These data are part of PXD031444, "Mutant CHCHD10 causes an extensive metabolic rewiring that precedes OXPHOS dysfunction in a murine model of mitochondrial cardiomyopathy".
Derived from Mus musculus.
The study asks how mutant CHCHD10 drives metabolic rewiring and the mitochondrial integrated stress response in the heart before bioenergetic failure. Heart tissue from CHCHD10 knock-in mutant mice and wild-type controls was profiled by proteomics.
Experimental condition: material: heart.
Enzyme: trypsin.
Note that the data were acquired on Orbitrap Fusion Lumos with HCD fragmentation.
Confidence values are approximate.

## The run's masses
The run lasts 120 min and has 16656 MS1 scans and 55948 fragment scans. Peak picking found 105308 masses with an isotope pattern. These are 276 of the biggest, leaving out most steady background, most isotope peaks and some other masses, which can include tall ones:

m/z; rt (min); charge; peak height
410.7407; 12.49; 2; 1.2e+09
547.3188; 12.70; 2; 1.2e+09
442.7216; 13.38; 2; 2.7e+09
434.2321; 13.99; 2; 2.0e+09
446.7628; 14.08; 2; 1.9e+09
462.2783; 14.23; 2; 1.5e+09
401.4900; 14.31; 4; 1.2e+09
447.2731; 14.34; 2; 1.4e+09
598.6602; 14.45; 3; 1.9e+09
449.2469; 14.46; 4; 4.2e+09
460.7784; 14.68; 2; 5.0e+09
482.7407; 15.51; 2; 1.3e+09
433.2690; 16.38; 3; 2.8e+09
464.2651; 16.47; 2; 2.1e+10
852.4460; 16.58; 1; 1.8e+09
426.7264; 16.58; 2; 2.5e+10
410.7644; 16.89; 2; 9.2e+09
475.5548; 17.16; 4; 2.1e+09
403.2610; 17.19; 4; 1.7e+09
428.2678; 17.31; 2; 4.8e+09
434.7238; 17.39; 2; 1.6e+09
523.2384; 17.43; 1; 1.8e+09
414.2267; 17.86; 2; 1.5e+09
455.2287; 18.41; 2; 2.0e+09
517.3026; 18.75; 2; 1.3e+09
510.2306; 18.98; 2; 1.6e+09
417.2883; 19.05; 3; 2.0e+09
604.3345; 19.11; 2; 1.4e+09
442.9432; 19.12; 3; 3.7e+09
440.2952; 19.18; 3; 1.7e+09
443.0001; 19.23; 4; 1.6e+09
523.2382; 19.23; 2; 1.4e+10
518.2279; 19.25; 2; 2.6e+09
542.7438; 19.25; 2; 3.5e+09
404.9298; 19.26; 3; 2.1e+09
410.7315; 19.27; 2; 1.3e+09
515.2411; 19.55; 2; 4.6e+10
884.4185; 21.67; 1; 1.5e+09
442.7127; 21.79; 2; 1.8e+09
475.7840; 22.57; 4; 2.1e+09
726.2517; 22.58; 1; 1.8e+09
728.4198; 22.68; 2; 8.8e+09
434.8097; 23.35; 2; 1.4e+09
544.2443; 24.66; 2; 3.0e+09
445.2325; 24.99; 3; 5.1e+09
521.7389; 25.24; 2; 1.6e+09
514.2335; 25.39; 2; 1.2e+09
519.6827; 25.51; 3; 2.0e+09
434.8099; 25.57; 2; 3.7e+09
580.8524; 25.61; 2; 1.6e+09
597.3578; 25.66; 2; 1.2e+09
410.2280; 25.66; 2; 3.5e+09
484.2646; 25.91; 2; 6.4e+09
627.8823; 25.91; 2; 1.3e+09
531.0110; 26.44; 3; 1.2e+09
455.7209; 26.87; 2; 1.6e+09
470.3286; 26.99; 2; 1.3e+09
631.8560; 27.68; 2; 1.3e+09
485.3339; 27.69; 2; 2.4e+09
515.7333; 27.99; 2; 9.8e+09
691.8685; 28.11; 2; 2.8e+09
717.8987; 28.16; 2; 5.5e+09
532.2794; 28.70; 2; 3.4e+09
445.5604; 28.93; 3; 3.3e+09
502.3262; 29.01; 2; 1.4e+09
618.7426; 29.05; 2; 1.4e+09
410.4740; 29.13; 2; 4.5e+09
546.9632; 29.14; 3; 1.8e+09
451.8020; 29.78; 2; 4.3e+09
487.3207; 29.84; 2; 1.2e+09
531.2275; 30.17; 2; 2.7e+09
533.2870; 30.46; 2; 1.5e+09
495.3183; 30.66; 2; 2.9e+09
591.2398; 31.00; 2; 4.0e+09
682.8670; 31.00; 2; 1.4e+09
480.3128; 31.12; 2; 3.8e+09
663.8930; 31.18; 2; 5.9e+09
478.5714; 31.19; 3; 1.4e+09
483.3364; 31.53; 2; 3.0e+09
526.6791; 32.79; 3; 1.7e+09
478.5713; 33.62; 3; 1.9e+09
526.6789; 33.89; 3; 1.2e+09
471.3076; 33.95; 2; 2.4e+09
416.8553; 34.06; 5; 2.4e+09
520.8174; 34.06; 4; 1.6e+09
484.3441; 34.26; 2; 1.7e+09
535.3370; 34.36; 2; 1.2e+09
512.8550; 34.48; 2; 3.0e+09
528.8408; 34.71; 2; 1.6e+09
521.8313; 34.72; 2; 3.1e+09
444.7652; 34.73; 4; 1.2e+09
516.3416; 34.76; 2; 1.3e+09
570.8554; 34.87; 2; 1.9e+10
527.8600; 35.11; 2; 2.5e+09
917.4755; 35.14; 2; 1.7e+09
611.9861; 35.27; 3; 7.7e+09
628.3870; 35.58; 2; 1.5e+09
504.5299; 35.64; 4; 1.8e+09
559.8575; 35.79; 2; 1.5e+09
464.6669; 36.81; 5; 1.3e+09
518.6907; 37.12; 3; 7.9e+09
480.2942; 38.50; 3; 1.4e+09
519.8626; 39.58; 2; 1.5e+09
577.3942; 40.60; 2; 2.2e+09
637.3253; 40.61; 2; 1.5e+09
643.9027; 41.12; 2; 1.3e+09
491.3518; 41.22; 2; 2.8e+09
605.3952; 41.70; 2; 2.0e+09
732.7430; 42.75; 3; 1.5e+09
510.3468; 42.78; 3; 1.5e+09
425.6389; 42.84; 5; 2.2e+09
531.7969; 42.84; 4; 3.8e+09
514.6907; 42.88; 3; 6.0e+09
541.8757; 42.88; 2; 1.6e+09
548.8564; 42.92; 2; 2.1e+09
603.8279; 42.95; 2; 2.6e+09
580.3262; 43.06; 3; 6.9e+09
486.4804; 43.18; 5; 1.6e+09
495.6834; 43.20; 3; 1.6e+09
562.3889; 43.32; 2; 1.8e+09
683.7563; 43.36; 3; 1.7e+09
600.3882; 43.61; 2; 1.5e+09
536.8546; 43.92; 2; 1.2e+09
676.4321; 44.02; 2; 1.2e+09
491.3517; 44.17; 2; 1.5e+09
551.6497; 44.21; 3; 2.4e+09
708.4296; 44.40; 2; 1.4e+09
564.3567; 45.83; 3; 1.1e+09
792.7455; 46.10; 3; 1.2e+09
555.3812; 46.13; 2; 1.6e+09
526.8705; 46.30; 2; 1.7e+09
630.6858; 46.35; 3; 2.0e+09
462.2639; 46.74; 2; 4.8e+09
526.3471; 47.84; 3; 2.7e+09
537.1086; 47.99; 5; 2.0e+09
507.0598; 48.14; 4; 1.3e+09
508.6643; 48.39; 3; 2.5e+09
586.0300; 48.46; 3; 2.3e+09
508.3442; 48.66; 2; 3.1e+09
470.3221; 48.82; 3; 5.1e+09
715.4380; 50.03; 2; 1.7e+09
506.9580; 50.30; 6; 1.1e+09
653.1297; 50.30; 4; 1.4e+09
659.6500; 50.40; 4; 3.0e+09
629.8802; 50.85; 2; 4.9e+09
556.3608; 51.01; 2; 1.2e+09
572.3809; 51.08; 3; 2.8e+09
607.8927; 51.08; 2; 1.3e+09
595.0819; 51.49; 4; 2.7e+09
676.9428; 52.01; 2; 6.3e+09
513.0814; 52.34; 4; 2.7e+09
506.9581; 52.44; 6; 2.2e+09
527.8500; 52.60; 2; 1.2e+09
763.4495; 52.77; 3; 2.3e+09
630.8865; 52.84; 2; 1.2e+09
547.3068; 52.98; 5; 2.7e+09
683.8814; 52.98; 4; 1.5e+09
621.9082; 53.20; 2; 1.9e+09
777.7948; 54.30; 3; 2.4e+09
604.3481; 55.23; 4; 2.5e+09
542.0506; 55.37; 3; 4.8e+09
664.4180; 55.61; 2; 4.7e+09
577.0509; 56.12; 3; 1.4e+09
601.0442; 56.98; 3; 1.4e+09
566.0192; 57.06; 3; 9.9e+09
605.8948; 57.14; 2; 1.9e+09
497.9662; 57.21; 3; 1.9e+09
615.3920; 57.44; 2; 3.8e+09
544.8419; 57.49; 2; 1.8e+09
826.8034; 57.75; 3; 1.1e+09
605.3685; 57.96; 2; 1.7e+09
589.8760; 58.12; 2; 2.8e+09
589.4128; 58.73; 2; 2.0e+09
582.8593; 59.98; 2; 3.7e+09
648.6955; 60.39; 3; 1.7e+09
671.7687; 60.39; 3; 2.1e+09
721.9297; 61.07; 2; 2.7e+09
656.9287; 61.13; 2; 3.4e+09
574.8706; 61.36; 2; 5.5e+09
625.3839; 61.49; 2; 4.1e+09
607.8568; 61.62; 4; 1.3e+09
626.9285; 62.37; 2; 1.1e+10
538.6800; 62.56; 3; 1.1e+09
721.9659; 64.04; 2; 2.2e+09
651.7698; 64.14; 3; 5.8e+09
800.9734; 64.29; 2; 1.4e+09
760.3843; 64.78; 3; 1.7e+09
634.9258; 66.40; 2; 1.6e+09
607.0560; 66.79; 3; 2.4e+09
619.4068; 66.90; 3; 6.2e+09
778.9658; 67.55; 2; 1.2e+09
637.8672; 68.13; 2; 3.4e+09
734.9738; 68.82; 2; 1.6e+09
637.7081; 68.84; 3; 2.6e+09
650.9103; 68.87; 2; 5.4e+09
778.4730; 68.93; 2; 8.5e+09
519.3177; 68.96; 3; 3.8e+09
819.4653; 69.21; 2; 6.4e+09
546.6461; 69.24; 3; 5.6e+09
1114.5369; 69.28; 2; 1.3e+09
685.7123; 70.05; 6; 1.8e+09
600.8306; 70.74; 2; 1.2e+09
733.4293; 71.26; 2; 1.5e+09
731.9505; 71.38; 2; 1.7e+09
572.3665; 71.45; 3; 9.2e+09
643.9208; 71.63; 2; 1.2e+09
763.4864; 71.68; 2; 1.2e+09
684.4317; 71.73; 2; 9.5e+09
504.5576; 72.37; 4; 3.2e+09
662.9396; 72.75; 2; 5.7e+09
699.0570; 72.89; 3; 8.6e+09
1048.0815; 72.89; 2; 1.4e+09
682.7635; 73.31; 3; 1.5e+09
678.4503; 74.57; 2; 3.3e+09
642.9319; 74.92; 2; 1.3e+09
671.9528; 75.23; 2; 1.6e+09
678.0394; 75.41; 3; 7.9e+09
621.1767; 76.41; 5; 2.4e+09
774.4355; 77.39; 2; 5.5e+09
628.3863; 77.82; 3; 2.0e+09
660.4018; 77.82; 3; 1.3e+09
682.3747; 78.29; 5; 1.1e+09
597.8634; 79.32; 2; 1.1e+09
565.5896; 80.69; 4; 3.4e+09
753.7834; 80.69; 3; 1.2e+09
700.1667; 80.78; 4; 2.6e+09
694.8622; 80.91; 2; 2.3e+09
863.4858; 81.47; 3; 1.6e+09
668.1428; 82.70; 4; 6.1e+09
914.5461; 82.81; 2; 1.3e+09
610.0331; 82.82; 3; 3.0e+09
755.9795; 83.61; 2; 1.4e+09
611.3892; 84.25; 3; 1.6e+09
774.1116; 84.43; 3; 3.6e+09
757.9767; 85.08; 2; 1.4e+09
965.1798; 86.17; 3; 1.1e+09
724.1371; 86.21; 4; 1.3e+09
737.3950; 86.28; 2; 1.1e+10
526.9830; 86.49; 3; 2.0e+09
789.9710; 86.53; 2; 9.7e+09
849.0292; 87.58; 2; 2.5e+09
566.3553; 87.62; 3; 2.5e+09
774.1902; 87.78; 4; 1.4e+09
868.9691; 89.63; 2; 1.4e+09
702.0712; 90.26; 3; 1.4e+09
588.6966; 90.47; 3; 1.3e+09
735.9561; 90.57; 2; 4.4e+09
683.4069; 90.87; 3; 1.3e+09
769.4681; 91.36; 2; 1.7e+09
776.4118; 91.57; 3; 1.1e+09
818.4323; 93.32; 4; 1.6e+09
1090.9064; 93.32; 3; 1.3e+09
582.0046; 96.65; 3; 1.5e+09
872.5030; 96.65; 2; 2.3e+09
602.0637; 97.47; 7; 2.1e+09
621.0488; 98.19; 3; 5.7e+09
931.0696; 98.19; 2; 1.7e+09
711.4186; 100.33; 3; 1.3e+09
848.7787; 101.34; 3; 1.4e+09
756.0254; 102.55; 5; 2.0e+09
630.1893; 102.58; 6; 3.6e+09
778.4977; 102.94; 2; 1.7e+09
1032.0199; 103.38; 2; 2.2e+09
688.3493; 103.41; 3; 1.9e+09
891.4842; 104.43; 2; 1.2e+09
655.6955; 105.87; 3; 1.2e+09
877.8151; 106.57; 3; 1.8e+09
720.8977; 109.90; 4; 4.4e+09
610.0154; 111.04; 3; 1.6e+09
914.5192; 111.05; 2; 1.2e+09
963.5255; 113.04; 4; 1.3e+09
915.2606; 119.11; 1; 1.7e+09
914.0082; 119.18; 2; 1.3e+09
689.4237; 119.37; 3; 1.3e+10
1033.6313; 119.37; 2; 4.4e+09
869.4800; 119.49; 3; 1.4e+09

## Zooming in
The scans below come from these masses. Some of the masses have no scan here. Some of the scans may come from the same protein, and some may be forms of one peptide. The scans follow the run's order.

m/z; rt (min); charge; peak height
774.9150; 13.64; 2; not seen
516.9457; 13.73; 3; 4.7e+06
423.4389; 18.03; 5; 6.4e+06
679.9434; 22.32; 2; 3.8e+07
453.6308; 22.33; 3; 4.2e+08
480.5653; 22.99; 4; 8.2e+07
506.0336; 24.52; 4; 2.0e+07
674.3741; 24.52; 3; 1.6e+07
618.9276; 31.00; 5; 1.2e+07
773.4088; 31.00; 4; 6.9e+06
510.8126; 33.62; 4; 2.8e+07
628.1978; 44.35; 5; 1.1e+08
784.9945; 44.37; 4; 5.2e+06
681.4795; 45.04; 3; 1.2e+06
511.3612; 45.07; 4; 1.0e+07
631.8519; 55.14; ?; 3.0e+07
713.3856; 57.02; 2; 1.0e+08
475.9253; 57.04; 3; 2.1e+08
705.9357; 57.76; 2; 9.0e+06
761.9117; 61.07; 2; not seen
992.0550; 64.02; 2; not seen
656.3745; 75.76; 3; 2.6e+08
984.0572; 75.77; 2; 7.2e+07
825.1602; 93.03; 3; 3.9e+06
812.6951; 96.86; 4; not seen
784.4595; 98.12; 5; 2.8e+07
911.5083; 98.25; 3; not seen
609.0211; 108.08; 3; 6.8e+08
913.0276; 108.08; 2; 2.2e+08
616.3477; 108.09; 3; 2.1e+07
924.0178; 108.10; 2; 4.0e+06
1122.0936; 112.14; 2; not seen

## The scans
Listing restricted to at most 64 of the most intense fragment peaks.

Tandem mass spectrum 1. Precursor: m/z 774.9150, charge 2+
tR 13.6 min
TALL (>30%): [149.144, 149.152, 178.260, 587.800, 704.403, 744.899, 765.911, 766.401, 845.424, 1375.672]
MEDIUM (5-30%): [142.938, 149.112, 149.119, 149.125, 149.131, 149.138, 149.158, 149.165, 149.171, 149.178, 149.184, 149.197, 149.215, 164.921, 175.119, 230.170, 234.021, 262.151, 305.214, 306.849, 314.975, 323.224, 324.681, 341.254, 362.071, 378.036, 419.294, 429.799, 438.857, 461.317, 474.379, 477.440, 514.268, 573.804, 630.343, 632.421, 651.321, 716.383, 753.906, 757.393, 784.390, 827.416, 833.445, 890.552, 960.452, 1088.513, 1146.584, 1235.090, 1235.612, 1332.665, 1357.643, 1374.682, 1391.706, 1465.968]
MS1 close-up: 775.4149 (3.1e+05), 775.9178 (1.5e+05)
Putative IDs:
1. [TMTpro]-RQDEHGFISR 99%
Protein: Alpha-crystallin B chain (Cryab, P23927)
Interpreted peaks: 175.119 is y1 +R | 262.151 is y2 +S | 716.383 is y6 | 845.424 is y7 +E | 960.452 is y8 +D | 1088.513 is y9 +Q | 461.317 is b1 +[TMTpro]-R | 704.403 is b3 +QD | 833.445 is b4 +E | 514.268 is b6++ +HG | 587.800 is b7++ +F | 827.416 is y7-H2O | 765.911 is precursor-H2O++ | 766.401 is precursor-NH3++ | 305.214 is intact tag

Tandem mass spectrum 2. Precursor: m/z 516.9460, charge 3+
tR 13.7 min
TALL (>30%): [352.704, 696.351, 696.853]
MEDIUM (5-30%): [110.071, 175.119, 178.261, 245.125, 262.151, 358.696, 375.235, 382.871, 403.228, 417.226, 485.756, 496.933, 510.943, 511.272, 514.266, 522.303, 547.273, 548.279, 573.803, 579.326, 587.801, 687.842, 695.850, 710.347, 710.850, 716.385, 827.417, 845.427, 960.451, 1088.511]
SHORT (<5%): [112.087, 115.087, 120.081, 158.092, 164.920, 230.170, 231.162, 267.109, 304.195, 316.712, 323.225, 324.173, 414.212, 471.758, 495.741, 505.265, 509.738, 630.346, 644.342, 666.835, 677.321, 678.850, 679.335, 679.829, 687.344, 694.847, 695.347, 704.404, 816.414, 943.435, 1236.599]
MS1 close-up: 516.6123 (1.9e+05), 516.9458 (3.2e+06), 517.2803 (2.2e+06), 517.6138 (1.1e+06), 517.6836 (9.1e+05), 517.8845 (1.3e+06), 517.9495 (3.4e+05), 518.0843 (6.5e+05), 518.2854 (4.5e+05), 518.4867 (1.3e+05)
The same neutral mass as scan 1, at another charge and at about the same time. Recurring here: that scan's b6++, b7++, y1, y2, y6, y7, y8 and y9.
Putative IDs:
1. [TMTpro]-RQDEHGFISR 99%
Protein: Alpha-crystallin B chain (Cryab, P23927)
Interpreted peaks: 175.119 is y1 +R | 262.151 is y2 +S | 375.235 is y3 +I | 522.303 is y4 +F | 579.326 is y5 +G | 716.385 is y6 +H | 358.696 is y6++ | 845.427 is y7 +E | 960.451 is y8 +D | 1088.511 is y9 +Q | 231.162 is b1++ +[TMTpro]-R | 704.404 is b3 +QD | 352.704 is b3++ | 417.226 is b4++ +E | 485.756 is b5++ +H | 514.266 is b6++ +G | 587.801 is b7++ +F | 644.342 is b8++ +I | 158.092 is y1-NH3 | 245.125 is y2-NH3 | 827.417 is y7-H2O | 414.212 is y7-H2O++ | 943.435 is y8-NH3 | 816.414 is b4-NH3 | 505.265 is b6-H2O++ | 678.850 is b9-H2O++ | 510.943 is precursor-H2O+++ | 511.272 is precursor-NH3+++ | 267.109 is EH internal | 110.071 is imm(H) | 112.087 is imm(R-NH3) | 120.081 is imm(F)

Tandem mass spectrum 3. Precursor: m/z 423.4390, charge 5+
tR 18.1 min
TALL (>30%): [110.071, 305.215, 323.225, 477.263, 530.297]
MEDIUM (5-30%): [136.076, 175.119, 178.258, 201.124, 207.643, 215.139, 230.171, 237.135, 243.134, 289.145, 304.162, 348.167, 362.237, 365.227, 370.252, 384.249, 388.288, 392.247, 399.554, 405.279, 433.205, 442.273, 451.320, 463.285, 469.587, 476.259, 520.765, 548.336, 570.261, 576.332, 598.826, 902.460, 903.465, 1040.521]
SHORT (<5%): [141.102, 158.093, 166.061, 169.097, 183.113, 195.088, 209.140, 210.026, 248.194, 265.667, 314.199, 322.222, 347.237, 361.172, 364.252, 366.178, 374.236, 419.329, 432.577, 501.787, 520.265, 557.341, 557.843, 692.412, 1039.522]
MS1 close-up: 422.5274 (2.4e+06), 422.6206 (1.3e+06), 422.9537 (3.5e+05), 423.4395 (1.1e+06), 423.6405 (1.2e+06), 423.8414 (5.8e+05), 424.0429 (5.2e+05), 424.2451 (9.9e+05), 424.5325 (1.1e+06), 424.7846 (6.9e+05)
Putative IDs:
1. [TMTpro]-GDVIEVHGK[TMTpro]HEER 99%
Protein: Alpha-crystallin B chain (Cryab, P23927)
Interpreted peaks: 175.119 is y1 +R | 304.162 is y2 +E | 433.205 is y3 +E | 570.261 is y4 +H | 501.787 is y5++ +K[TMTpro] | 530.297 is y6++ +G | 598.826 is y7++ +H | 399.554 is y7+++ | 432.577 is y8+++ +V | 362.237 is b1 +[TMTpro]-G | 477.263 is b2 +D | 576.332 is b3 +V | 158.093 is y1-NH3 | 548.336 is a3 | 195.088 is HG internal | 209.140 is VH-CO internal | 215.139 is IE-CO internal | 237.135 is VH internal | 243.134 is IE internal | 348.167 is EVH-H2O internal | 366.178 is EVH internal | 110.071 is imm(H) | 305.215 is intact tag

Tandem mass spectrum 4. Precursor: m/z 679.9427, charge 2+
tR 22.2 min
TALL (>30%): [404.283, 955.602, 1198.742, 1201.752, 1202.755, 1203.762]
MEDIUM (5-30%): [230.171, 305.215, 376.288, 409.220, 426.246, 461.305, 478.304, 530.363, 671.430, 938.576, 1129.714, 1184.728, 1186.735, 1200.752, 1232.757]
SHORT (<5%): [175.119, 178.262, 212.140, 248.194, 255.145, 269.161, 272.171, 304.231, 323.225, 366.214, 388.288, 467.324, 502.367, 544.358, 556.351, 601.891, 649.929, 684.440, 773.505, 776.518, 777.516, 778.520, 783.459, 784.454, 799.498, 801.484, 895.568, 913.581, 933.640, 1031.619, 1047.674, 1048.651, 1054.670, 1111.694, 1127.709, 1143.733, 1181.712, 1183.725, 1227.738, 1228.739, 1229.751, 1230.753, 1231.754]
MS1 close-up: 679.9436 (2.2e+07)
Putative IDs:
1. [TMTpro]-VPK[TMTpro]PGPR 85%
Protein: NADH dehydrogenase [ubiquinone] flavoprotein 2, mitochondrial (Ndufv2, Q9D6J6)
Interpreted peaks: 175.119 is y1 +R | 272.171 is y2 +P | 426.246 is y4 +PG | 955.602 is y6 +PK[TMTpro] | 478.304 is y6++ | 404.283 is b1 +[TMTpro]-V | 933.640 is b3 +PK[TMTpro] | 544.358 is b5++ +PG | 255.145 is y2-NH3 | 409.220 is y4-NH3 | 938.576 is y6-NH3 | 376.288 is a1 | 671.430 is precursor-NH3++ | 684.440 is PK[TMTpro]PG internal | 305.215 is intact tag

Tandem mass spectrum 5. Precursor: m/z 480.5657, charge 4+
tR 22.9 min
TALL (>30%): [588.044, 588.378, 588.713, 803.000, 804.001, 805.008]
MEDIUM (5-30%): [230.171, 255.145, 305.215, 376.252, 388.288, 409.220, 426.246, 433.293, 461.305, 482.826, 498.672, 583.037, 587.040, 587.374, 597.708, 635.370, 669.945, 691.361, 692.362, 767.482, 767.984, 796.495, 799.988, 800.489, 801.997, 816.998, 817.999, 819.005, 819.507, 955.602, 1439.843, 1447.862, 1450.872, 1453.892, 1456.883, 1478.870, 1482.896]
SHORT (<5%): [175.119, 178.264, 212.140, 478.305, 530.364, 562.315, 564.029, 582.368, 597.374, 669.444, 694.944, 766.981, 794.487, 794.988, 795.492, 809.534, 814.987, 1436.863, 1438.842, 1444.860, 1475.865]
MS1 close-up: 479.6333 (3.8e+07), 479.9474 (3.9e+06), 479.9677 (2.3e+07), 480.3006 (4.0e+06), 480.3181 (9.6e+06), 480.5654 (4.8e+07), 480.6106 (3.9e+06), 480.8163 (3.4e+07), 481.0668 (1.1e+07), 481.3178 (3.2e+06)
Against scan 4, the neutral mass is about 560.36 Da heavier. Shared peaks include scan 4's y1, y4, y6 and y6++.
Putative IDs:
1. [TMTpro]-AGK[TMTpro]VPK[TMTpro]PGPR 90%
Protein: NADH dehydrogenase [ubiquinone] flavoprotein 2, mitochondrial (Ndufv2, Q9D6J6)
Interpreted peaks: 175.119 is y1 +R | 426.246 is y4 +PGP | 955.602 is y6 +PK[TMTpro] | 478.305 is y6++ | 376.252 is b1 +[TMTpro]-A | 433.293 is b3++ +GK[TMTpro] | 482.826 is b4++ +V | 498.672 is b6+++ +PK[TMTpro] | 255.145 is y2-NH3 | 409.220 is y4-NH3 | 305.215 is intact tag

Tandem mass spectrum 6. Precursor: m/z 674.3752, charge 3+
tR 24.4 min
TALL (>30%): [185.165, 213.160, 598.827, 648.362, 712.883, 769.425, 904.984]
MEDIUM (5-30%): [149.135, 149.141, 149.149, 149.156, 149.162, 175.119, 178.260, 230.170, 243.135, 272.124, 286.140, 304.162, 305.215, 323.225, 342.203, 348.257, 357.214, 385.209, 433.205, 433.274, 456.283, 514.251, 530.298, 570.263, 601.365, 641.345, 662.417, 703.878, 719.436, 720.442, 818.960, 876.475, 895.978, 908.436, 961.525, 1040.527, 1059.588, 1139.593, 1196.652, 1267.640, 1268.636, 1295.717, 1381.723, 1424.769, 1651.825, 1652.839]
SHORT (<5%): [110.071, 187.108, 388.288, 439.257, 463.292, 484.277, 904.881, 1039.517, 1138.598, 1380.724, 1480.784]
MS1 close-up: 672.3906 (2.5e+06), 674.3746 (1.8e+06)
Against scan 3, the neutral mass is about 92.05 Da lighter. Shared peaks include that scan's y1, y2, y3, y4, y6++ and y7++. Shifted by that mass: scan 3's b2 to 385.209 (b4 here), b3 to 484.277 (b5 here).
Putative IDs:
1. VLGDVIEVHGK[TMTpro]HEER 99%
Protein: Alpha-crystallin B chain (Cryab, P23927)
Interpreted peaks: 175.119 is y1 +R | 304.162 is y2 +E | 433.205 is y3 +E | 570.263 is y4 +H | 1059.588 is y6 +GK[TMTpro] | 530.298 is y6++ | 1196.652 is y7 +H | 598.827 is y7++ | 1295.717 is y8 +V | 648.362 is y8++ | 1424.769 is y9 +E | 712.883 is y9++ | 769.425 is y10++ +I | 818.960 is y11++ +V | 876.475 is y12++ +D | 904.984 is y13++ +G | 961.525 is y14++ +L | 213.160 is b2 +VL | 385.209 is b4 +GD | 484.277 is b5 +V | 703.878 is y9-H2O++ | 895.978 is y13-H2O++ | 185.165 is a2 | 357.214 is a4 | 456.283 is a5 | 243.135 is IE internal | 272.124 is GDV internal | 286.140 is LGD internal | 342.203 is VIE internal | 110.071 is imm(H) | 305.215 is intact tag

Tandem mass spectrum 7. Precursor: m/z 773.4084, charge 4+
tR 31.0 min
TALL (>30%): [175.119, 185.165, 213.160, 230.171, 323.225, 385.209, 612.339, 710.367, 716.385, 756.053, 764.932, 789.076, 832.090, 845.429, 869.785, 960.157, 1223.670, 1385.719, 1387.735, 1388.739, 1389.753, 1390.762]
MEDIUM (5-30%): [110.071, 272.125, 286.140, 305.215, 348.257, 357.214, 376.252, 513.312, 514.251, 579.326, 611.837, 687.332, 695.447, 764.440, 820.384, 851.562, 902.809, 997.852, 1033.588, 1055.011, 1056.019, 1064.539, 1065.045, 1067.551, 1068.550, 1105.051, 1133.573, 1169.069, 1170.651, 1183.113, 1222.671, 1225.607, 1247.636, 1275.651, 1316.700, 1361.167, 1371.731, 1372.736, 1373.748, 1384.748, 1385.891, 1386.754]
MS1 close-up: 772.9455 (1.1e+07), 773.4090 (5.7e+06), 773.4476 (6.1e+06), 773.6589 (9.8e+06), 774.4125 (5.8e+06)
Against scan 6, the neutral mass is about 1069.50 Da heavier. Recurring here: scan 6's b2, b4 and y1. Shifted by that mass, divided by the ion's charge: that scan's y6++ to 1065.045 (y15++ here), y7++ to 1133.573 (y16++ here), y8++ to 1183.113 (y17++ here), y9++ to 1247.636 (y18++ here).
Putative IDs:
1. VLGDVIEVHGK[TMTpro]HEERQDEHGFISR 99%
Protein: Alpha-crystallin B chain (Cryab, P23927)
Interpreted peaks: 175.119 is y1 +R | 579.326 is y5 | 716.385 is y6 +H | 845.429 is y7 +E | 687.332 is y11++ | 820.384 is y13++ +HE | 1065.045 is y15++ +GK[TMTpro] | 710.367 is y15+++ | 1133.573 is y16++ +H | 756.053 is y16+++ | 1183.113 is y17++ +V | 789.076 is y17+++ | 1247.636 is y18++ +E | 832.090 is y18+++ | 869.785 is y19+++ +I | 902.809 is y20+++ +V | 960.157 is y22+++ +GD | 997.852 is y23+++ +L | 213.160 is b2 +VL | 385.209 is b4 +GD | 185.165 is a2 | 357.214 is a4 | 272.125 is GDV internal | 286.140 is LGD internal | 110.071 is imm(H) | 305.215 is intact tag

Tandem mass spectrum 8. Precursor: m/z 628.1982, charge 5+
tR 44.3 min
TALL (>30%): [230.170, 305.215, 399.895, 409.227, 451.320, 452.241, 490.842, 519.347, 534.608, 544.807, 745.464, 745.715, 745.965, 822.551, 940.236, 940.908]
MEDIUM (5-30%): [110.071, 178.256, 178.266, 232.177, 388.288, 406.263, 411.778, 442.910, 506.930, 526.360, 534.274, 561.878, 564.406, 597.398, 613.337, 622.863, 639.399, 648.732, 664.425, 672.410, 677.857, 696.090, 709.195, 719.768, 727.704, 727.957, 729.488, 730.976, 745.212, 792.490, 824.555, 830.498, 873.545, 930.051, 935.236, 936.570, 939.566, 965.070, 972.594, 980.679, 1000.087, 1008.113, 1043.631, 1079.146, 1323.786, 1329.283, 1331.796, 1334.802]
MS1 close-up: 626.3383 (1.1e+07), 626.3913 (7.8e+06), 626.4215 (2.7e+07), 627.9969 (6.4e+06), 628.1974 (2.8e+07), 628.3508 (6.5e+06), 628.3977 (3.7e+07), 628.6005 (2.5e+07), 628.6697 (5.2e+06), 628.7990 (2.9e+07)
Putative IDs:
1. [TMTpro]-TIPITREEK[TMTpro]PAVAAAPK[TMTpro]K[TMTpro] 99%
Protein: Alpha-crystallin B chain (Cryab, P23927)
Interpreted peaks: 451.320 is y1 +K[TMTpro] | 980.679 is y3 +PK[TMTpro] | 490.842 is y3++ | 526.360 is y4++ +A | 561.878 is y5++ +A | 597.398 is y6++ +A | 730.976 is y9++ +PAV | 873.545 is y16+++ | 406.263 is b1 +[TMTpro]-T | 519.347 is b2 +I | 729.488 is b4 +PI | 622.863 is b8++ | 972.594 is b12++ | 648.732 is b12+++ | 1008.113 is b13++ +A | 672.410 is b13+++ | 1043.631 is b14++ +A | 696.090 is b14+++ | 1079.146 is b15++ +A | 719.768 is b15+++ | 830.498 is b9-NH3++ | 305.215 is intact tag

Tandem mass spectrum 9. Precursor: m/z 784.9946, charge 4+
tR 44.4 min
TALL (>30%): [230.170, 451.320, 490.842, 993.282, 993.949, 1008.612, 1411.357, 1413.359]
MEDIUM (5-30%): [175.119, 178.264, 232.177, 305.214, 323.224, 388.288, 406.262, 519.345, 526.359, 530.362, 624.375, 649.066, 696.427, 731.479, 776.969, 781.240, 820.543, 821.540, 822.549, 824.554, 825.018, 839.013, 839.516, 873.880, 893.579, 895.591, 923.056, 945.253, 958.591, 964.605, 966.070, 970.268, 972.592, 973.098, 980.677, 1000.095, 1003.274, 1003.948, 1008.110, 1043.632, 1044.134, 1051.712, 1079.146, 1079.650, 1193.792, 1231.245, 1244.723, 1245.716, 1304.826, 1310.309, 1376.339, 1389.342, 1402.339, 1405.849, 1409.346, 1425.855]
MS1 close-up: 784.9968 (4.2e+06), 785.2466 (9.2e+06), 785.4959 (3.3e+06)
The same neutral mass as scan 8, in a different charge state and at about the same time. Shared peaks include that scan's b12++, b13++, b14++, b15++, y1, y3, y3++ and y4++.
Putative IDs:
1. [TMTpro]-TIPITREEK[TMTpro]PAVAAAPK[TMTpro]K[TMTpro] 99%
Protein: Alpha-crystallin B chain (Cryab, P23927)
Interpreted peaks: 451.320 is y1 +K[TMTpro] | 980.677 is y3 +PK[TMTpro] | 490.842 is y3++ | 1051.712 is y4 +A | 526.359 is y4++ | 1193.792 is y6 +AA | 406.262 is b1 +[TMTpro]-T | 519.345 is b2 +I | 1244.723 is b8 | 839.013 is b9++ +K[TMTpro] | 923.056 is b11++ +PA | 972.592 is b12++ +V | 1008.110 is b13++ +A | 1043.632 is b14++ +A | 1079.146 is b15++ +A | 305.214 is intact tag | 839.516 is b9++ isotope | 1044.134 is b14++ isotope | 1245.716 is b8 isotope

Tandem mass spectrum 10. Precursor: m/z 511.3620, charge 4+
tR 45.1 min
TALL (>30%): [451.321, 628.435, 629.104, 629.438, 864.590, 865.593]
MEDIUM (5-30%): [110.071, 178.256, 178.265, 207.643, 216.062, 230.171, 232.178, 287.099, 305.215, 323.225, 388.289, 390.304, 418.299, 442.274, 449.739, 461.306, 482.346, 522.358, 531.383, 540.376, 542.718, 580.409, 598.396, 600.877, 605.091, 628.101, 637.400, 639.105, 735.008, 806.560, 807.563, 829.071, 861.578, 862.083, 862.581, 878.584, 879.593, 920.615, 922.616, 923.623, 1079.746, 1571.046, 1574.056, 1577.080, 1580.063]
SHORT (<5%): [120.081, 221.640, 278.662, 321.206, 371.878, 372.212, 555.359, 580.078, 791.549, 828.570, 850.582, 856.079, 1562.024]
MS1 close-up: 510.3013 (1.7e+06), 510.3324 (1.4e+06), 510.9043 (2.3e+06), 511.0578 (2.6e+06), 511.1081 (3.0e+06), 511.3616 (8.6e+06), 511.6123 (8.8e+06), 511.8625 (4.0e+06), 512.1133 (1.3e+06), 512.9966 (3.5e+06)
Putative IDs:
1. [TMTpro]-ILK[TMTpro]PVK[TMTpro]K[TMTpro] 90%
Protein: Casein kinase II subunit alpha (Csnk2a1, Q60737) (or a close relative)
Interpreted peaks: 451.321 is y1 +K[TMTpro] | 1079.746 is y4 +PVK[TMTpro] | 540.376 is y4++ | 418.299 is b1 +[TMTpro]-I | 531.383 is b2 +L | 482.346 is b3++ +K[TMTpro] | 580.409 is b5++ +PV | 522.358 is b4-NH3++ | 390.304 is a1 | 305.215 is intact tag

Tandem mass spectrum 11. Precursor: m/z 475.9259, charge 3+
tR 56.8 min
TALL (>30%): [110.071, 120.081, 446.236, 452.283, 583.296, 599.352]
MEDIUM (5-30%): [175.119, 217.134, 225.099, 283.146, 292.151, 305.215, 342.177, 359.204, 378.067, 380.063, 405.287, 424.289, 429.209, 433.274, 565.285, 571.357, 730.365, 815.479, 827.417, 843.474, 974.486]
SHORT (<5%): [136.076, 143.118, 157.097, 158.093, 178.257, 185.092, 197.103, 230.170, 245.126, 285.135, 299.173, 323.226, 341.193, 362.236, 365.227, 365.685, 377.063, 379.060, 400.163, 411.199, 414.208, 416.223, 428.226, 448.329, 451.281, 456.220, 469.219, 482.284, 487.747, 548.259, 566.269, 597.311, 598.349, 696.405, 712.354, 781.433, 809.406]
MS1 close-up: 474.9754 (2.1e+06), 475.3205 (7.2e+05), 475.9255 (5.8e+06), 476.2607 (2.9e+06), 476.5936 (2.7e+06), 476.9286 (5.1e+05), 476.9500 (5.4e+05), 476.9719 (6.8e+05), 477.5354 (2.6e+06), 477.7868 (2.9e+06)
Putative IDs:
1. [TMTpro]-FFPFHSPSR 99%
Protein: Alpha-crystallin B chain (Cryab, P23927)
Interpreted peaks: 175.119 is y1 +R | 359.204 is y3 +PS | 446.236 is y4 +S | 583.296 is y5 +H | 292.151 is y5++ | 730.365 is y6 +F | 365.685 is y6++ | 827.417 is y7 +P | 414.208 is y7++ | 974.486 is y8 +F | 487.747 is y8++ | 452.283 is b1 +[TMTpro]-F | 599.352 is b2 +F | 696.405 is b3 +P | 843.474 is b4 +F | 158.093 is y1-NH3 | 245.126 is y2-NH3 | 341.193 is y3-H2O | 342.177 is y3-NH3 | 428.226 is y4-H2O | 429.209 is y4-NH3 | 565.285 is y5-H2O | 566.269 is y5-NH3 | 283.146 is y5-H2O++ | 712.354 is y6-H2O | 809.406 is y7-H2O | 424.289 is a1 | 571.357 is a2 | 815.479 is a4 | 157.097 is SP-CO internal | 185.092 is SP internal | 197.103 is HS-CO internal | 225.099 is HS internal | 285.135 is FH internal | 469.219 is PFHS internal | 110.071 is imm(H) | 120.081 is imm(F) | 305.215 is intact tag

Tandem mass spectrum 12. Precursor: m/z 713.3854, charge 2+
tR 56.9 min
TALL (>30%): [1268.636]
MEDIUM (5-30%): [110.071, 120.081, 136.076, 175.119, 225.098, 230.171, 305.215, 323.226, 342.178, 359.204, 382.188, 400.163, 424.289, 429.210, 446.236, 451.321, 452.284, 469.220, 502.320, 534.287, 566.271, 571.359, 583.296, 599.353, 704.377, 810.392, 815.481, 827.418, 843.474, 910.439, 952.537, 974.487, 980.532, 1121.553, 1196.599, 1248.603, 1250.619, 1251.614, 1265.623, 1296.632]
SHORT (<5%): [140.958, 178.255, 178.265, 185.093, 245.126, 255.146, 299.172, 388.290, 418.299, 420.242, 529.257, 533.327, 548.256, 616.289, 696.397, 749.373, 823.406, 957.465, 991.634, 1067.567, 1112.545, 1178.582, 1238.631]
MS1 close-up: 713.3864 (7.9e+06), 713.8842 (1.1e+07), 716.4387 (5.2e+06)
The same neutral mass as scan 11, in a different charge state and at about the same time. Recurring here: scan 11's b2, b4, y1, y3, y4, y5, y7 and y8.
Putative IDs:
1. [TMTpro]-FFPFHSPSR 99%
Protein: Alpha-crystallin B chain (Cryab, P23927)
Interpreted peaks: 175.119 is y1 +R | 359.204 is y3 +PS | 446.236 is y4 +S | 583.296 is y5 +H | 827.418 is y7 +PF | 974.487 is y8 +F | 452.284 is b1 +[TMTpro]-F | 599.353 is b2 +F | 843.474 is b4 +PF | 980.532 is b5 +H | 1067.567 is b6 +S | 534.287 is b6++ | 245.126 is y2-NH3 | 342.178 is y3-NH3 | 429.210 is y4-NH3 | 566.271 is y5-NH3 | 810.392 is y7-NH3 | 957.465 is y8-NH3 | 424.289 is a1 | 571.359 is a2 | 815.481 is a4 | 952.537 is a5 | 704.377 is precursor-H2O++ | 185.093 is SP internal | 225.098 is HS internal | 382.188 is PFH internal | 469.220 is PFHS internal | 529.257 is FPFH internal | 110.071 is imm(H) | 120.081 is imm(F) | 305.215 is intact tag

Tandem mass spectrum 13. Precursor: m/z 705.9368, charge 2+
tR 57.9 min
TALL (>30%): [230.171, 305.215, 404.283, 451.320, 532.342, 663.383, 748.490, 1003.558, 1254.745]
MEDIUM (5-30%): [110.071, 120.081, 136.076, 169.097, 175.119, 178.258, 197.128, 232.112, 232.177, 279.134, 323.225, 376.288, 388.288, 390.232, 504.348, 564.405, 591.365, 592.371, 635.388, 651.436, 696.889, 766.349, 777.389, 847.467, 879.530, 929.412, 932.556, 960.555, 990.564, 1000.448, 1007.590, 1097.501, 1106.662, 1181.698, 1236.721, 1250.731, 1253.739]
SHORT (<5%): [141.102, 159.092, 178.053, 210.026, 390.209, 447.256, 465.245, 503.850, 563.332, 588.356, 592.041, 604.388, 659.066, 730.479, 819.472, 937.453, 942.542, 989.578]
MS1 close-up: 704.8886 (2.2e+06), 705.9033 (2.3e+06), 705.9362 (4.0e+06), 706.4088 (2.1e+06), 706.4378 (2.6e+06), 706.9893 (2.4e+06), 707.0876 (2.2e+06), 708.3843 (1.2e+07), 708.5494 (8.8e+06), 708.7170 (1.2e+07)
Putative IDs:
1. [TMTpro]-VQMPSLK[TMTpro] 99%
Protein: AHNAK nucleoprotein 2 (Ahnak2, A0A7N9VR94)
Interpreted peaks: 451.320 is y1 +K[TMTpro] | 564.405 is y2 +L | 651.436 is y3 +S | 748.490 is y4 +P | 879.530 is y5 +M | 1007.590 is y6 +Q | 404.283 is b1 +[TMTpro]-V | 532.342 is b2 +Q | 663.383 is b3 +M | 847.467 is b5 +PS | 960.555 is b6 +L | 730.479 is y4-H2O | 989.578 is y6-H2O | 990.564 is y6-NH3 | 942.542 is b6-H2O | 376.288 is a1 | 504.348 is a2 | 635.388 is a3 | 819.472 is a5 | 932.556 is a6 | 305.215 is intact tag

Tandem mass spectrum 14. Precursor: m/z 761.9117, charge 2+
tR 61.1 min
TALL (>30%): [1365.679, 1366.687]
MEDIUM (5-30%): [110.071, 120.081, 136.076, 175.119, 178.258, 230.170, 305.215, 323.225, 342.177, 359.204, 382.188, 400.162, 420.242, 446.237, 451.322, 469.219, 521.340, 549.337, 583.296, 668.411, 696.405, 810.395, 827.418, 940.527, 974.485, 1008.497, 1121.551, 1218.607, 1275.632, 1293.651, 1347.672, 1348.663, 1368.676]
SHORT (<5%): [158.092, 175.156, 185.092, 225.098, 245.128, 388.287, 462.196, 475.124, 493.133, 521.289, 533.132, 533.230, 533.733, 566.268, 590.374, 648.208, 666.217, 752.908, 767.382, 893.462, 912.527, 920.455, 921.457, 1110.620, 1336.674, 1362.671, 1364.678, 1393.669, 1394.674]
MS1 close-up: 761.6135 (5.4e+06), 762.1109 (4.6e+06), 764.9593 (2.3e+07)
Relative to scan 12, the neutral mass is about 97.05 Da heavier. Recurring here: scan 12's y1, y3, y4, y5, y7 and y8. Shifted by that mass: that scan's b1 to 549.337 (b2 here), b2 to 696.405 (b3 here), b4 to 940.527 (b5 here).
Putative IDs:
1. [TMTpro]-PFFPFHSPSR 99%
Protein: Alpha-crystallin B chain (Cryab, P23927)
Interpreted peaks: 175.119 is y1 +R | 359.204 is y3 +PS | 446.237 is y4 +S | 583.296 is y5 +H | 827.418 is y7 +PF | 974.485 is y8 +F | 1121.551 is y9 +F | 549.337 is b2 +[TMTpro]-PF | 696.405 is b3 +F | 940.527 is b5 +PF | 158.092 is y1-NH3 | 245.128 is y2-NH3 | 342.177 is y3-NH3 | 566.268 is y5-NH3 | 810.395 is y7-NH3 | 521.340 is a2 | 668.411 is a3 | 912.527 is a5 | 752.908 is precursor-H2O++ | 382.188 is PFH internal | 469.219 is PFHS internal | 110.071 is imm(H) | 120.081 is imm(F) | 305.215 is intact tag

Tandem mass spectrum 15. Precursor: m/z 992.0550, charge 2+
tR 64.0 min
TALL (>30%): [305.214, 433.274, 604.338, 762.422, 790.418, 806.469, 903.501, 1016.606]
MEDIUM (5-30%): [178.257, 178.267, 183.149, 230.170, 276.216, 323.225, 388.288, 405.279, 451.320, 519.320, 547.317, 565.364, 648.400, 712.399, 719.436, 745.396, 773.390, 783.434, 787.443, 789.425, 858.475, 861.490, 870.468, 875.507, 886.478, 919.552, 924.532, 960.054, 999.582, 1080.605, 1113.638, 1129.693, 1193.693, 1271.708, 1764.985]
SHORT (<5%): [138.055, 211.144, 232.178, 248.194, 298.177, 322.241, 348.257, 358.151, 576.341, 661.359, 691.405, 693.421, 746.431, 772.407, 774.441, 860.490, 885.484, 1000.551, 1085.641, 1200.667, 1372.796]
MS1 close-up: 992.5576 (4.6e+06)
Putative IDs:
1. [TMTpro]-QNGWLPISAM[Oxidation]NK[TMTpro] 99%
Protein: NADH dehydrogenase [ubiquinone] flavoprotein 2, mitochondrial (Ndufv2, Q9D6J6)
Interpreted peaks: 451.320 is y1 +K[TMTpro] | 565.364 is y2 +N | 712.399 is y3 +M[Oxidation] | 783.434 is y4 +A | 870.468 is y5 +S | 1080.605 is y7 +PI | 1193.693 is y8 +L | 433.274 is b1 +[TMTpro]-Q | 547.317 is b2 +N | 604.338 is b3 +G | 790.418 is b4 +W | 903.501 is b5 +L | 1000.551 is b6 +P | 1113.638 is b7 +I | 1200.667 is b8 +S | 1271.708 is b9 +A | 648.400 is y3-CH4SO | 719.436 is y4-CH4SO | 806.469 is y5-CH4SO | 919.552 is y6-CH4SO | 1016.606 is y7-CH4SO | 1129.693 is y8-CH4SO | 1372.796 is y10-CH4SO | 772.407 is b4-H2O | 773.390 is b4-NH3 | 885.484 is b5-H2O | 886.478 is b5-NH3 | 405.279 is a1 | 519.320 is a2 | 576.341 is a3 | 762.422 is a4 | 875.507 is a5 | 1085.641 is a7 | 960.054 is precursor-CH4SO++ | 183.149 is LP-CO internal | 211.144 is LP internal | 298.177 is PIS internal | 358.151 is NGW internal | 305.214 is intact tag

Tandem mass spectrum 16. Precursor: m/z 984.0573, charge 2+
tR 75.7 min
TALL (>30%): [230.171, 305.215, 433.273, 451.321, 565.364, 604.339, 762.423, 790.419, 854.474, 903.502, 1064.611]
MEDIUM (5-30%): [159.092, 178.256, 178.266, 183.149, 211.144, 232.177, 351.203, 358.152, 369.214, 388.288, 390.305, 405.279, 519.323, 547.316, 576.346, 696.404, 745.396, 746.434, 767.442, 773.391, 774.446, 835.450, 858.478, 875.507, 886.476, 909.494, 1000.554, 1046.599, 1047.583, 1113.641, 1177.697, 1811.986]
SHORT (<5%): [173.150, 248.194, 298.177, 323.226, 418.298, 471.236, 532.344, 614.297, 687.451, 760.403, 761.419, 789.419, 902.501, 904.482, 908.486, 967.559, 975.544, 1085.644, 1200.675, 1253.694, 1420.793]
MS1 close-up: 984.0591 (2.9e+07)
Relative to scan 15, this peptide measures about 16.00 Da lighter. The peaks in common include scan 15's b3, b4, b5, b6, b7, b8, y1 and y2. Shifted by that mass: scan 15's y3 to 696.404, y4 to 767.442, y5 to 854.474, y7 to 1064.611, y8 to 1177.697.
Putative IDs:
1. [TMTpro]-QNGWLPISAMNK[TMTpro] 99%
Protein: NADH dehydrogenase [ubiquinone] flavoprotein 2, mitochondrial (Ndufv2, Q9D6J6)
Interpreted peaks: 451.321 is y1 +K[TMTpro] | 565.364 is y2 +N | 696.404 is y3 +M | 767.442 is y4 +A | 854.474 is y5 +S | 967.559 is y6 +I | 1064.611 is y7 +P | 1177.697 is y8 +L | 1420.793 is y10 +GW | 433.273 is b1 +[TMTpro]-Q | 547.316 is b2 +N | 604.339 is b3 +G | 790.419 is b4 +W | 903.502 is b5 +L | 1000.554 is b6 +P | 1113.641 is b7 +I | 1200.675 is b8 +S | 1046.599 is y7-H2O | 1047.583 is y7-NH3 | 773.391 is b4-NH3 | 886.476 is b5-NH3 | 1253.694 is b9-H2O | 405.279 is a1 | 519.323 is a2 | 576.346 is a3 | 762.423 is a4 | 875.507 is a5 | 1085.644 is a7 | 975.544 is precursor-NH3++ | 183.149 is LP-CO internal | 211.144 is LP internal | 298.177 is PIS internal | 358.152 is NGW internal | 369.214 is PISA internal | 471.236 is NGWL internal | 614.297 is PISAMN internal | 159.092 is imm(W) | 305.215 is intact tag

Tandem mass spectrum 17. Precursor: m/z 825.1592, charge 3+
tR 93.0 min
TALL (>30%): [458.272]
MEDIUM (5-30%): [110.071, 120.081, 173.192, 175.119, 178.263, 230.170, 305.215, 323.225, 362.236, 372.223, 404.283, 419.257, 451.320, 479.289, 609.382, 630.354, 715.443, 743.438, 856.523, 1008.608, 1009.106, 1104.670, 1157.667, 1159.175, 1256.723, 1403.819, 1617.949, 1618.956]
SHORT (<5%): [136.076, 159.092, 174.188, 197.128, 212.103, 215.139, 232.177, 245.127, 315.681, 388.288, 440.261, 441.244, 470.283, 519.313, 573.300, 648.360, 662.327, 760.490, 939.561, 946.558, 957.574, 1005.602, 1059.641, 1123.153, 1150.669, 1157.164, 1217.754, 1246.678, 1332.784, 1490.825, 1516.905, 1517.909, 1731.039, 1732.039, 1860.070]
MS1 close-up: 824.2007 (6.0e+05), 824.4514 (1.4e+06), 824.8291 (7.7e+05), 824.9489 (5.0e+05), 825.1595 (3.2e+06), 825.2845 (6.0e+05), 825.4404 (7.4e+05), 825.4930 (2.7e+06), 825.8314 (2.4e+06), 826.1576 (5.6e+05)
Putative IDs:
1. [TMTpro]-GGPNIITLADIVK[TMTpro]DPVSR 99%
Protein: Casein kinase II subunit alpha (Csnk2a1, Q60737)
Interpreted peaks: 175.119 is y1 +R | 458.272 is y4 +PVS | 573.300 is y5 +D | 1005.602 is y6 +K[TMTpro] | 1104.670 is y7 +V | 1217.754 is y8 +I | 609.382 is y8++ | 1332.784 is y9 +D | 1403.819 is y10 +A | 1516.905 is y11 +L | 1617.949 is y12 +T | 1731.039 is y13 +I | 362.236 is b1 +[TMTpro]-G | 419.257 is b2 +G | 630.354 is b4 +PN | 743.438 is b5 +I | 856.523 is b6 +I | 957.574 is b7 +T | 1256.723 is b10 +LAD | 1008.608 is b14++ | 245.127 is y2-NH3 | 440.261 is y4-H2O | 441.244 is y4-NH3 | 939.561 is b7-H2O | 715.443 is a5 | 197.128 is PV internal | 212.103 is PN internal | 215.139 is IT internal | 760.490 is DIVK[TMTpro] internal | 305.215 is intact tag | 1009.106 is b14++ isotope | 1517.909 is y11 isotope | 1618.956 is y12 isotope | 1732.039 is y13 isotope

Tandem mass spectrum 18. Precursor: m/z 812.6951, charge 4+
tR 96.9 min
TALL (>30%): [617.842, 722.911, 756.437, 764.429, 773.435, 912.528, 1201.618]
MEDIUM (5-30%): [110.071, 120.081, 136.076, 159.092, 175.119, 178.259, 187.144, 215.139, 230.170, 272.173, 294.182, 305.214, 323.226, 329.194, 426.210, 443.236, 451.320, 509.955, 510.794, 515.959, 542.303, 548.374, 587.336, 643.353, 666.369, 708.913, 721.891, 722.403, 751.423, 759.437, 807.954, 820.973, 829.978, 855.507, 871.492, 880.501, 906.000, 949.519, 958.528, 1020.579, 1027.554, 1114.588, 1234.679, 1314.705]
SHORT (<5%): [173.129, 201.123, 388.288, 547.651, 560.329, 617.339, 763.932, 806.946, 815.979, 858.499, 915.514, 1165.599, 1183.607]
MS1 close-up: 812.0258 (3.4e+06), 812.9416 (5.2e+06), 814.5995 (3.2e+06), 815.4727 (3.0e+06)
Putative IDs:
1. [TMTpro]-YRIPADVDPLTITSSLSSDGVLTVNGPR 99%
Protein: Alpha-crystallin B chain (Cryab, P23927)
Interpreted peaks: 175.119 is y1 +R | 272.173 is y2 +P | 329.194 is y3 +G | 443.236 is y4 +N | 542.303 is y5 +V | 643.353 is y6 +T | 756.437 is y7 +L | 855.507 is y8 +V | 912.528 is y9 +G | 1027.554 is y10 +D | 1114.588 is y11 +S | 1201.618 is y12 +S | 1314.705 is y13 +L | 1020.579 is b6 | 510.794 is b6++ | 560.329 is b7++ +V | 1234.679 is b8 +D | 617.842 is b8++ | 666.369 is b9++ +P | 722.911 is b10++ +L | 773.435 is b11++ +T | 829.978 is b12++ +I | 880.501 is b13++ +T | 426.210 is y4-NH3 | 1183.607 is y12-H2O | 764.429 is b11-H2O++ | 820.973 is b12-H2O++ | 871.492 is b13-H2O++ | 958.528 is b15-H2O++ | 173.129 is SL-CO internal | 187.144 is LT-CO internal | 201.123 is SL internal | 215.139 is LT internal | 136.076 is imm(Y) | 305.214 is intact tag

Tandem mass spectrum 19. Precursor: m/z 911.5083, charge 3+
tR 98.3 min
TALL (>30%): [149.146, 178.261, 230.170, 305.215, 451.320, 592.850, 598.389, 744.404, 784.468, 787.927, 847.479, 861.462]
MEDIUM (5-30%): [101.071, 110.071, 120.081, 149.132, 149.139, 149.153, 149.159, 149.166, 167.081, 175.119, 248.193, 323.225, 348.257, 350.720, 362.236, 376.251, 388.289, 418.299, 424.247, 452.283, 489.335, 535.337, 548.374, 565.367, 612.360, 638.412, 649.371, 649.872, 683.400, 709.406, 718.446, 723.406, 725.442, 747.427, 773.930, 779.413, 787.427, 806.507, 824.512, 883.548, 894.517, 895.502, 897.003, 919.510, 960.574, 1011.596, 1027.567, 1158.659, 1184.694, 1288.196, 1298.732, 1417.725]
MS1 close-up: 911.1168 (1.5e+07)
Putative IDs:
1. [TMTpro]-GK[TMTpro]FQDNFEFVQWFK[TMTpro] 99%
Protein: Microtubule-associated protein RP/EB family member 1 (Mapre1, Q61166)
Interpreted peaks: 451.320 is y1 +K[TMTpro] | 598.389 is y2 +F | 784.468 is y3 +W | 1011.596 is y5 +VQ | 1158.659 is y6 +F | 362.236 is b1 +[TMTpro]-G | 535.337 is b4++ +K[TMTpro]FQ | 1184.694 is b5 +D | 592.850 is b5++ | 1298.732 is b6 +N | 649.872 is b6++ | 723.406 is b7++ +F | 787.927 is b8++ +E | 861.462 is b9++ +F | 894.517 is y4-H2O | 895.502 is y4-NH3 | 779.413 is b8-NH3++ | 101.071 is imm(Q) | 120.081 is imm(F) | 305.215 is intact tag

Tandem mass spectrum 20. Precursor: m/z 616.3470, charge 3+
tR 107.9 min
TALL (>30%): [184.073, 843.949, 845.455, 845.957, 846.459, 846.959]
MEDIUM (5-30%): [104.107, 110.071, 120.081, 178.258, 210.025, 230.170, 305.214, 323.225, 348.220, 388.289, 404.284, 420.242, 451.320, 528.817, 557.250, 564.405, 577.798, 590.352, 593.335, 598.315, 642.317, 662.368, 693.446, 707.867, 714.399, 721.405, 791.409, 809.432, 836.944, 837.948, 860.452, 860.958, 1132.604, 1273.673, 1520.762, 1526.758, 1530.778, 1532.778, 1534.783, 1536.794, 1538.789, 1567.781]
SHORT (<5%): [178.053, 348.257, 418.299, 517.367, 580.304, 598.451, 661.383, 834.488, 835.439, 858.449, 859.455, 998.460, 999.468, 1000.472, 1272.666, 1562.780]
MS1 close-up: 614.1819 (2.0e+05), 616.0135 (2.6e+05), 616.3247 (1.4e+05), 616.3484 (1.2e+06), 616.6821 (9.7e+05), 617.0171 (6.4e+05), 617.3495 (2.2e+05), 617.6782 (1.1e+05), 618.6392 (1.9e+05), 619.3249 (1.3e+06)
Putative IDs:
1. [TMTpro]-DIEEIIDELK[TMTpro] plus a sodium ion in place of a proton (+21.982 Da), site not determined 40%
Protein: NADH dehydrogenase [ubiquinone] flavoprotein 2, mitochondrial (Ndufv2, Q9D6J6), if the peptide is right
Interpreted peaks: 451.320 is y1 +K[TMTpro] | 564.405 is y2 +L | 693.446 is y3 +E | 528.817 is y6++ +IID[Cation:Na] | 593.335 is y7++ +E | 714.399 is y9++ +IE | 420.242 is b1 +[TMTpro]-D | 662.368 is b3 +IE | 791.409 is b4 +E | 305.214 is intact tag

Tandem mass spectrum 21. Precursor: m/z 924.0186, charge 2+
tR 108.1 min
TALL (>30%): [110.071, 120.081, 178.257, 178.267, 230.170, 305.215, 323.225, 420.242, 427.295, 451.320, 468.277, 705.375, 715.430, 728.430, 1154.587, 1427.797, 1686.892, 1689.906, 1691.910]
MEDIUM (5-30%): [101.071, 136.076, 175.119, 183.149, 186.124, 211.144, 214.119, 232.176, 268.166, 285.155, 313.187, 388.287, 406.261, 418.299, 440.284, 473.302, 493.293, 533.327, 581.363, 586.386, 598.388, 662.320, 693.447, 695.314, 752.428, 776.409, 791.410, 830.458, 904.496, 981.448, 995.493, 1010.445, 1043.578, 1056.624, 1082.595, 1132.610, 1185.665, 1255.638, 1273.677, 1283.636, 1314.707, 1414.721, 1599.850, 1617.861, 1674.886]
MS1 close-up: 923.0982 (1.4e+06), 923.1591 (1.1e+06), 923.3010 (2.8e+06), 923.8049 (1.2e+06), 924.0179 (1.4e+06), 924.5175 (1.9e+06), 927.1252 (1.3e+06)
Putative IDs:
1. [TMTpro]-DIEEIIDELK[TMTpro] and a sodium ion in place of a proton (+21.982 Da), position not fixed by the fragments 90%
Protein: NADH dehydrogenase [ubiquinone] flavoprotein 2, mitochondrial (Ndufv2, Q9D6J6)
Interpreted peaks: 451.320 is y1 +K[TMTpro] | 693.447 is y3 +EL | 830.458 is y4 +D[Cation:Na] | 1056.624 is y6 +II | 1185.665 is y7 +E | 1314.707 is y8 +E | 1427.797 is y9 +I | 420.242 is b1 +[TMTpro]-D | 533.327 is b2 +I | 791.410 is b4 +EE | 904.496 is b5 +I | 1154.587 is b7 +ID[Cation:Na] | 1283.636 is b8 +E | 1255.638 is a8 | 305.215 is intact tag

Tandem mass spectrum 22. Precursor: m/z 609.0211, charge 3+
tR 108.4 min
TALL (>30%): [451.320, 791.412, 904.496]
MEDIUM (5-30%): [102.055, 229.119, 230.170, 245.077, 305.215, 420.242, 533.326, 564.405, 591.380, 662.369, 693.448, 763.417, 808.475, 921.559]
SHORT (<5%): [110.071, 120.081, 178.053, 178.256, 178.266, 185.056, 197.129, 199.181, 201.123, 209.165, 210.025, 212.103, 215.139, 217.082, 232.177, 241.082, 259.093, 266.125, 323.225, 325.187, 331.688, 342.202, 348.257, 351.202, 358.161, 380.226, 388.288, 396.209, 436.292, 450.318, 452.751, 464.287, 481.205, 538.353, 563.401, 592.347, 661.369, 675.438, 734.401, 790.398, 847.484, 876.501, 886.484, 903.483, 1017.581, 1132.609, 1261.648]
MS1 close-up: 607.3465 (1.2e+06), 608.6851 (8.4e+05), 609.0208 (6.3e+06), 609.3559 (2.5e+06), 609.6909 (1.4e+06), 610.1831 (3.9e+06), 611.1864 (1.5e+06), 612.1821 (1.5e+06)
Against scan 21, the neutral mass is about 21.98 Da lighter. The peaks in common include that scan's b1, b2, b4, b5, y1 and y3. Moved by the same mass: that scan's b7 to 1132.609, b8 to 1261.648, y4 to 808.475.
Putative IDs:
1. [TMTpro]-DIEEIIDELK[TMTpro] 99%
Protein: NADH dehydrogenase [ubiquinone] flavoprotein 2, mitochondrial (Ndufv2, Q9D6J6)
Interpreted peaks: 451.320 is y1 +K[TMTpro] | 564.405 is y2 +L | 693.448 is y3 +E | 808.475 is y4 +D | 921.559 is y5 +I | 420.242 is b1 +[TMTpro]-D | 533.326 is b2 +I | 662.369 is b3 +E | 791.412 is b4 +E | 904.496 is b5 +I | 1017.581 is b6 +I | 1132.609 is b7 +D | 1261.648 is b8 +E | 675.438 is y3-H2O | 886.484 is b5-H2O | 763.417 is a4 | 876.501 is a5 | 201.123 is ID-CO internal | 217.082 is DE-CO internal | 229.119 is ID internal | 241.082 is EE-H2O internal | 245.077 is DE internal | 259.093 is EE internal | 342.202 is IID internal | 358.161 is IDE internal | 102.055 is imm(E) | 305.215 is intact tag

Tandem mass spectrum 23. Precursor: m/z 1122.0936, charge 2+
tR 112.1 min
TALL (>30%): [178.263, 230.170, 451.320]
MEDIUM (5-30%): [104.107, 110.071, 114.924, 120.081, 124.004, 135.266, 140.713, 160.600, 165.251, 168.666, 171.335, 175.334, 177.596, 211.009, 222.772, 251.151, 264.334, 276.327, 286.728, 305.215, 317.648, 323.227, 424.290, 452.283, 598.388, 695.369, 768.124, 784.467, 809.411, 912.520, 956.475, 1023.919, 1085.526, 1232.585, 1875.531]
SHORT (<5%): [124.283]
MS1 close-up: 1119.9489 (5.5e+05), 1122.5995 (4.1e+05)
Against scan 19, the neutral mass is about 489.33 Da lighter. The peaks in common include that scan's y1, y2 and y3. Shifted by that mass: scan 19's b5 to 695.369 (b3 here), b6 to 809.411 (b4 here).
Putative IDs:
1. [TMTpro]-FQDNFEFVQWFK[TMTpro] 99%
Protein: Microtubule-associated protein RP/EB family member 1 (Mapre1, Q61166)
Interpreted peaks: 451.320 is y1 +K[TMTpro] | 598.388 is y2 +F | 784.467 is y3 +W | 912.520 is y4 +Q | 452.283 is b1 +[TMTpro]-F | 695.369 is b3 +QD | 809.411 is b4 +N | 956.475 is b5 +F | 1085.526 is b6 +E | 1232.585 is b7 +F | 424.290 is a1 | 120.081 is imm(F) | 305.215 is intact tag

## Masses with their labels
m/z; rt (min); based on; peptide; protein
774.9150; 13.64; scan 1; [TMTpro]-RQDEHGFISR; Cryab
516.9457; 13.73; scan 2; [TMTpro]-RQDEHGFISR; Cryab
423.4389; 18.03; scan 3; [TMTpro]-GDVIEVHGK[TMTpro]HEER; Cryab
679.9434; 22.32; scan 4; [TMTpro]-VPK[TMTpro]PGPR; Ndufv2
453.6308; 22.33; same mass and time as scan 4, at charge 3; [TMTpro]-VPK[TMTpro]PGPR; Ndufv2
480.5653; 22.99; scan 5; [TMTpro]-AGK[TMTpro]VPK[TMTpro]PGPR; Ndufv2
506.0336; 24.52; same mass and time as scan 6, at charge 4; VLGDVIEVHGK[TMTpro]HEER; Cryab
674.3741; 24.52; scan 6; VLGDVIEVHGK[TMTpro]HEER; Cryab
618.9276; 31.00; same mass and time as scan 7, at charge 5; VLGDVIEVHGK[TMTpro]HEERQDEHGFISR; Cryab
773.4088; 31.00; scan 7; VLGDVIEVHGK[TMTpro]HEERQDEHGFISR; Cryab
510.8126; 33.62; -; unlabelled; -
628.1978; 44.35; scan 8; [TMTpro]-TIPITREEK[TMTpro]PAVAAAPK[TMTpro]K[TMTpro]; Cryab
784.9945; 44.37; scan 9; [TMTpro]-TIPITREEK[TMTpro]PAVAAAPK[TMTpro]K[TMTpro]; Cryab
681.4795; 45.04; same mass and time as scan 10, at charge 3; [TMTpro]-ILK[TMTpro]PVK[TMTpro]K[TMTpro]; Csnk2a1 (or a close relative)
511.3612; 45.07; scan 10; [TMTpro]-ILK[TMTpro]PVK[TMTpro]K[TMTpro]; Csnk2a1 (or a close relative)
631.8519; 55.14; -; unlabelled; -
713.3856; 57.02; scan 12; [TMTpro]-FFPFHSPSR; Cryab
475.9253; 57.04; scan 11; [TMTpro]-FFPFHSPSR; Cryab
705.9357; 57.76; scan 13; [TMTpro]-VQMPSLK[TMTpro]; Ahnak2
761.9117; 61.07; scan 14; [TMTpro]-PFFPFHSPSR; Cryab
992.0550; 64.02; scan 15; [TMTpro]-QNGWLPISAM[Oxidation]NK[TMTpro]; Ndufv2
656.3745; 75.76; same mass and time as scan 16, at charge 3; [TMTpro]-QNGWLPISAMNK[TMTpro]; Ndufv2
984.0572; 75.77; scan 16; [TMTpro]-QNGWLPISAMNK[TMTpro]; Ndufv2
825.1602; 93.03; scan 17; [TMTpro]-GGPNIITLADIVK[TMTpro]DPVSR; Csnk2a1
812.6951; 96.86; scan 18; [TMTpro]-YRIPADVDPLTITSSLSSDGVLTVNGPR; Cryab
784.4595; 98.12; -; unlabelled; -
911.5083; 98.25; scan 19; [TMTpro]-GK[TMTpro]FQDNFEFVQWFK[TMTpro]; Mapre1
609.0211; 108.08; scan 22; [TMTpro]-DIEEIIDELK[TMTpro]; Ndufv2
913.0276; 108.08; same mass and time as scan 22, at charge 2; [TMTpro]-DIEEIIDELK[TMTpro]; Ndufv2
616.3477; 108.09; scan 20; [TMTpro]-DIEEIIDELK[TMTpro], carrying a sodium ion in place of a proton (+21.982 Da) at an undetermined site (only a guess); Ndufv2, if the peptide is right
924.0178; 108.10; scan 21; [TMTpro]-DIEEIIDELK[TMTpro] and a sodium ion in place of a proton (+21.982 Da), position not fixed by the fragments; Ndufv2
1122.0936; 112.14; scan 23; [TMTpro]-FQDNFEFVQWFK[TMTpro]; Mapre1

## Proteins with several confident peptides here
- Scans 1, 2, 3, 6, 7, 8, 9, 11, 12, 14 and 18: 8 peptides of Alpha-crystallin B chain (Cryab, P23927). These scans cover residues 13-22, 93-116, 122-149 and 158-175 of its 175 residues.
- Scans 4, 5, 15, 16, 21 and 22: 4 peptides of NADH dehydrogenase [ubiquinone] flavoprotein 2, mitochondrial (Ndufv2, Q9D6J6). These scans cover residues 88-99 and 199-218 of its 248 residues. Scan 20 may belong here too.
- Scans 10 and 17: 2 peptides of Casein kinase II subunit alpha (Csnk2a1, Q60737). These scans cover residues 69-75 and 90-107 of its 391 residues. 1 of the peptides could also come from a close relative.
- Scans 19 and 23: 2 peptides of Microtubule-associated protein RP/EB family member 1 (Mapre1, Q61166). These scans cover residues 99-112 of its 268 residues.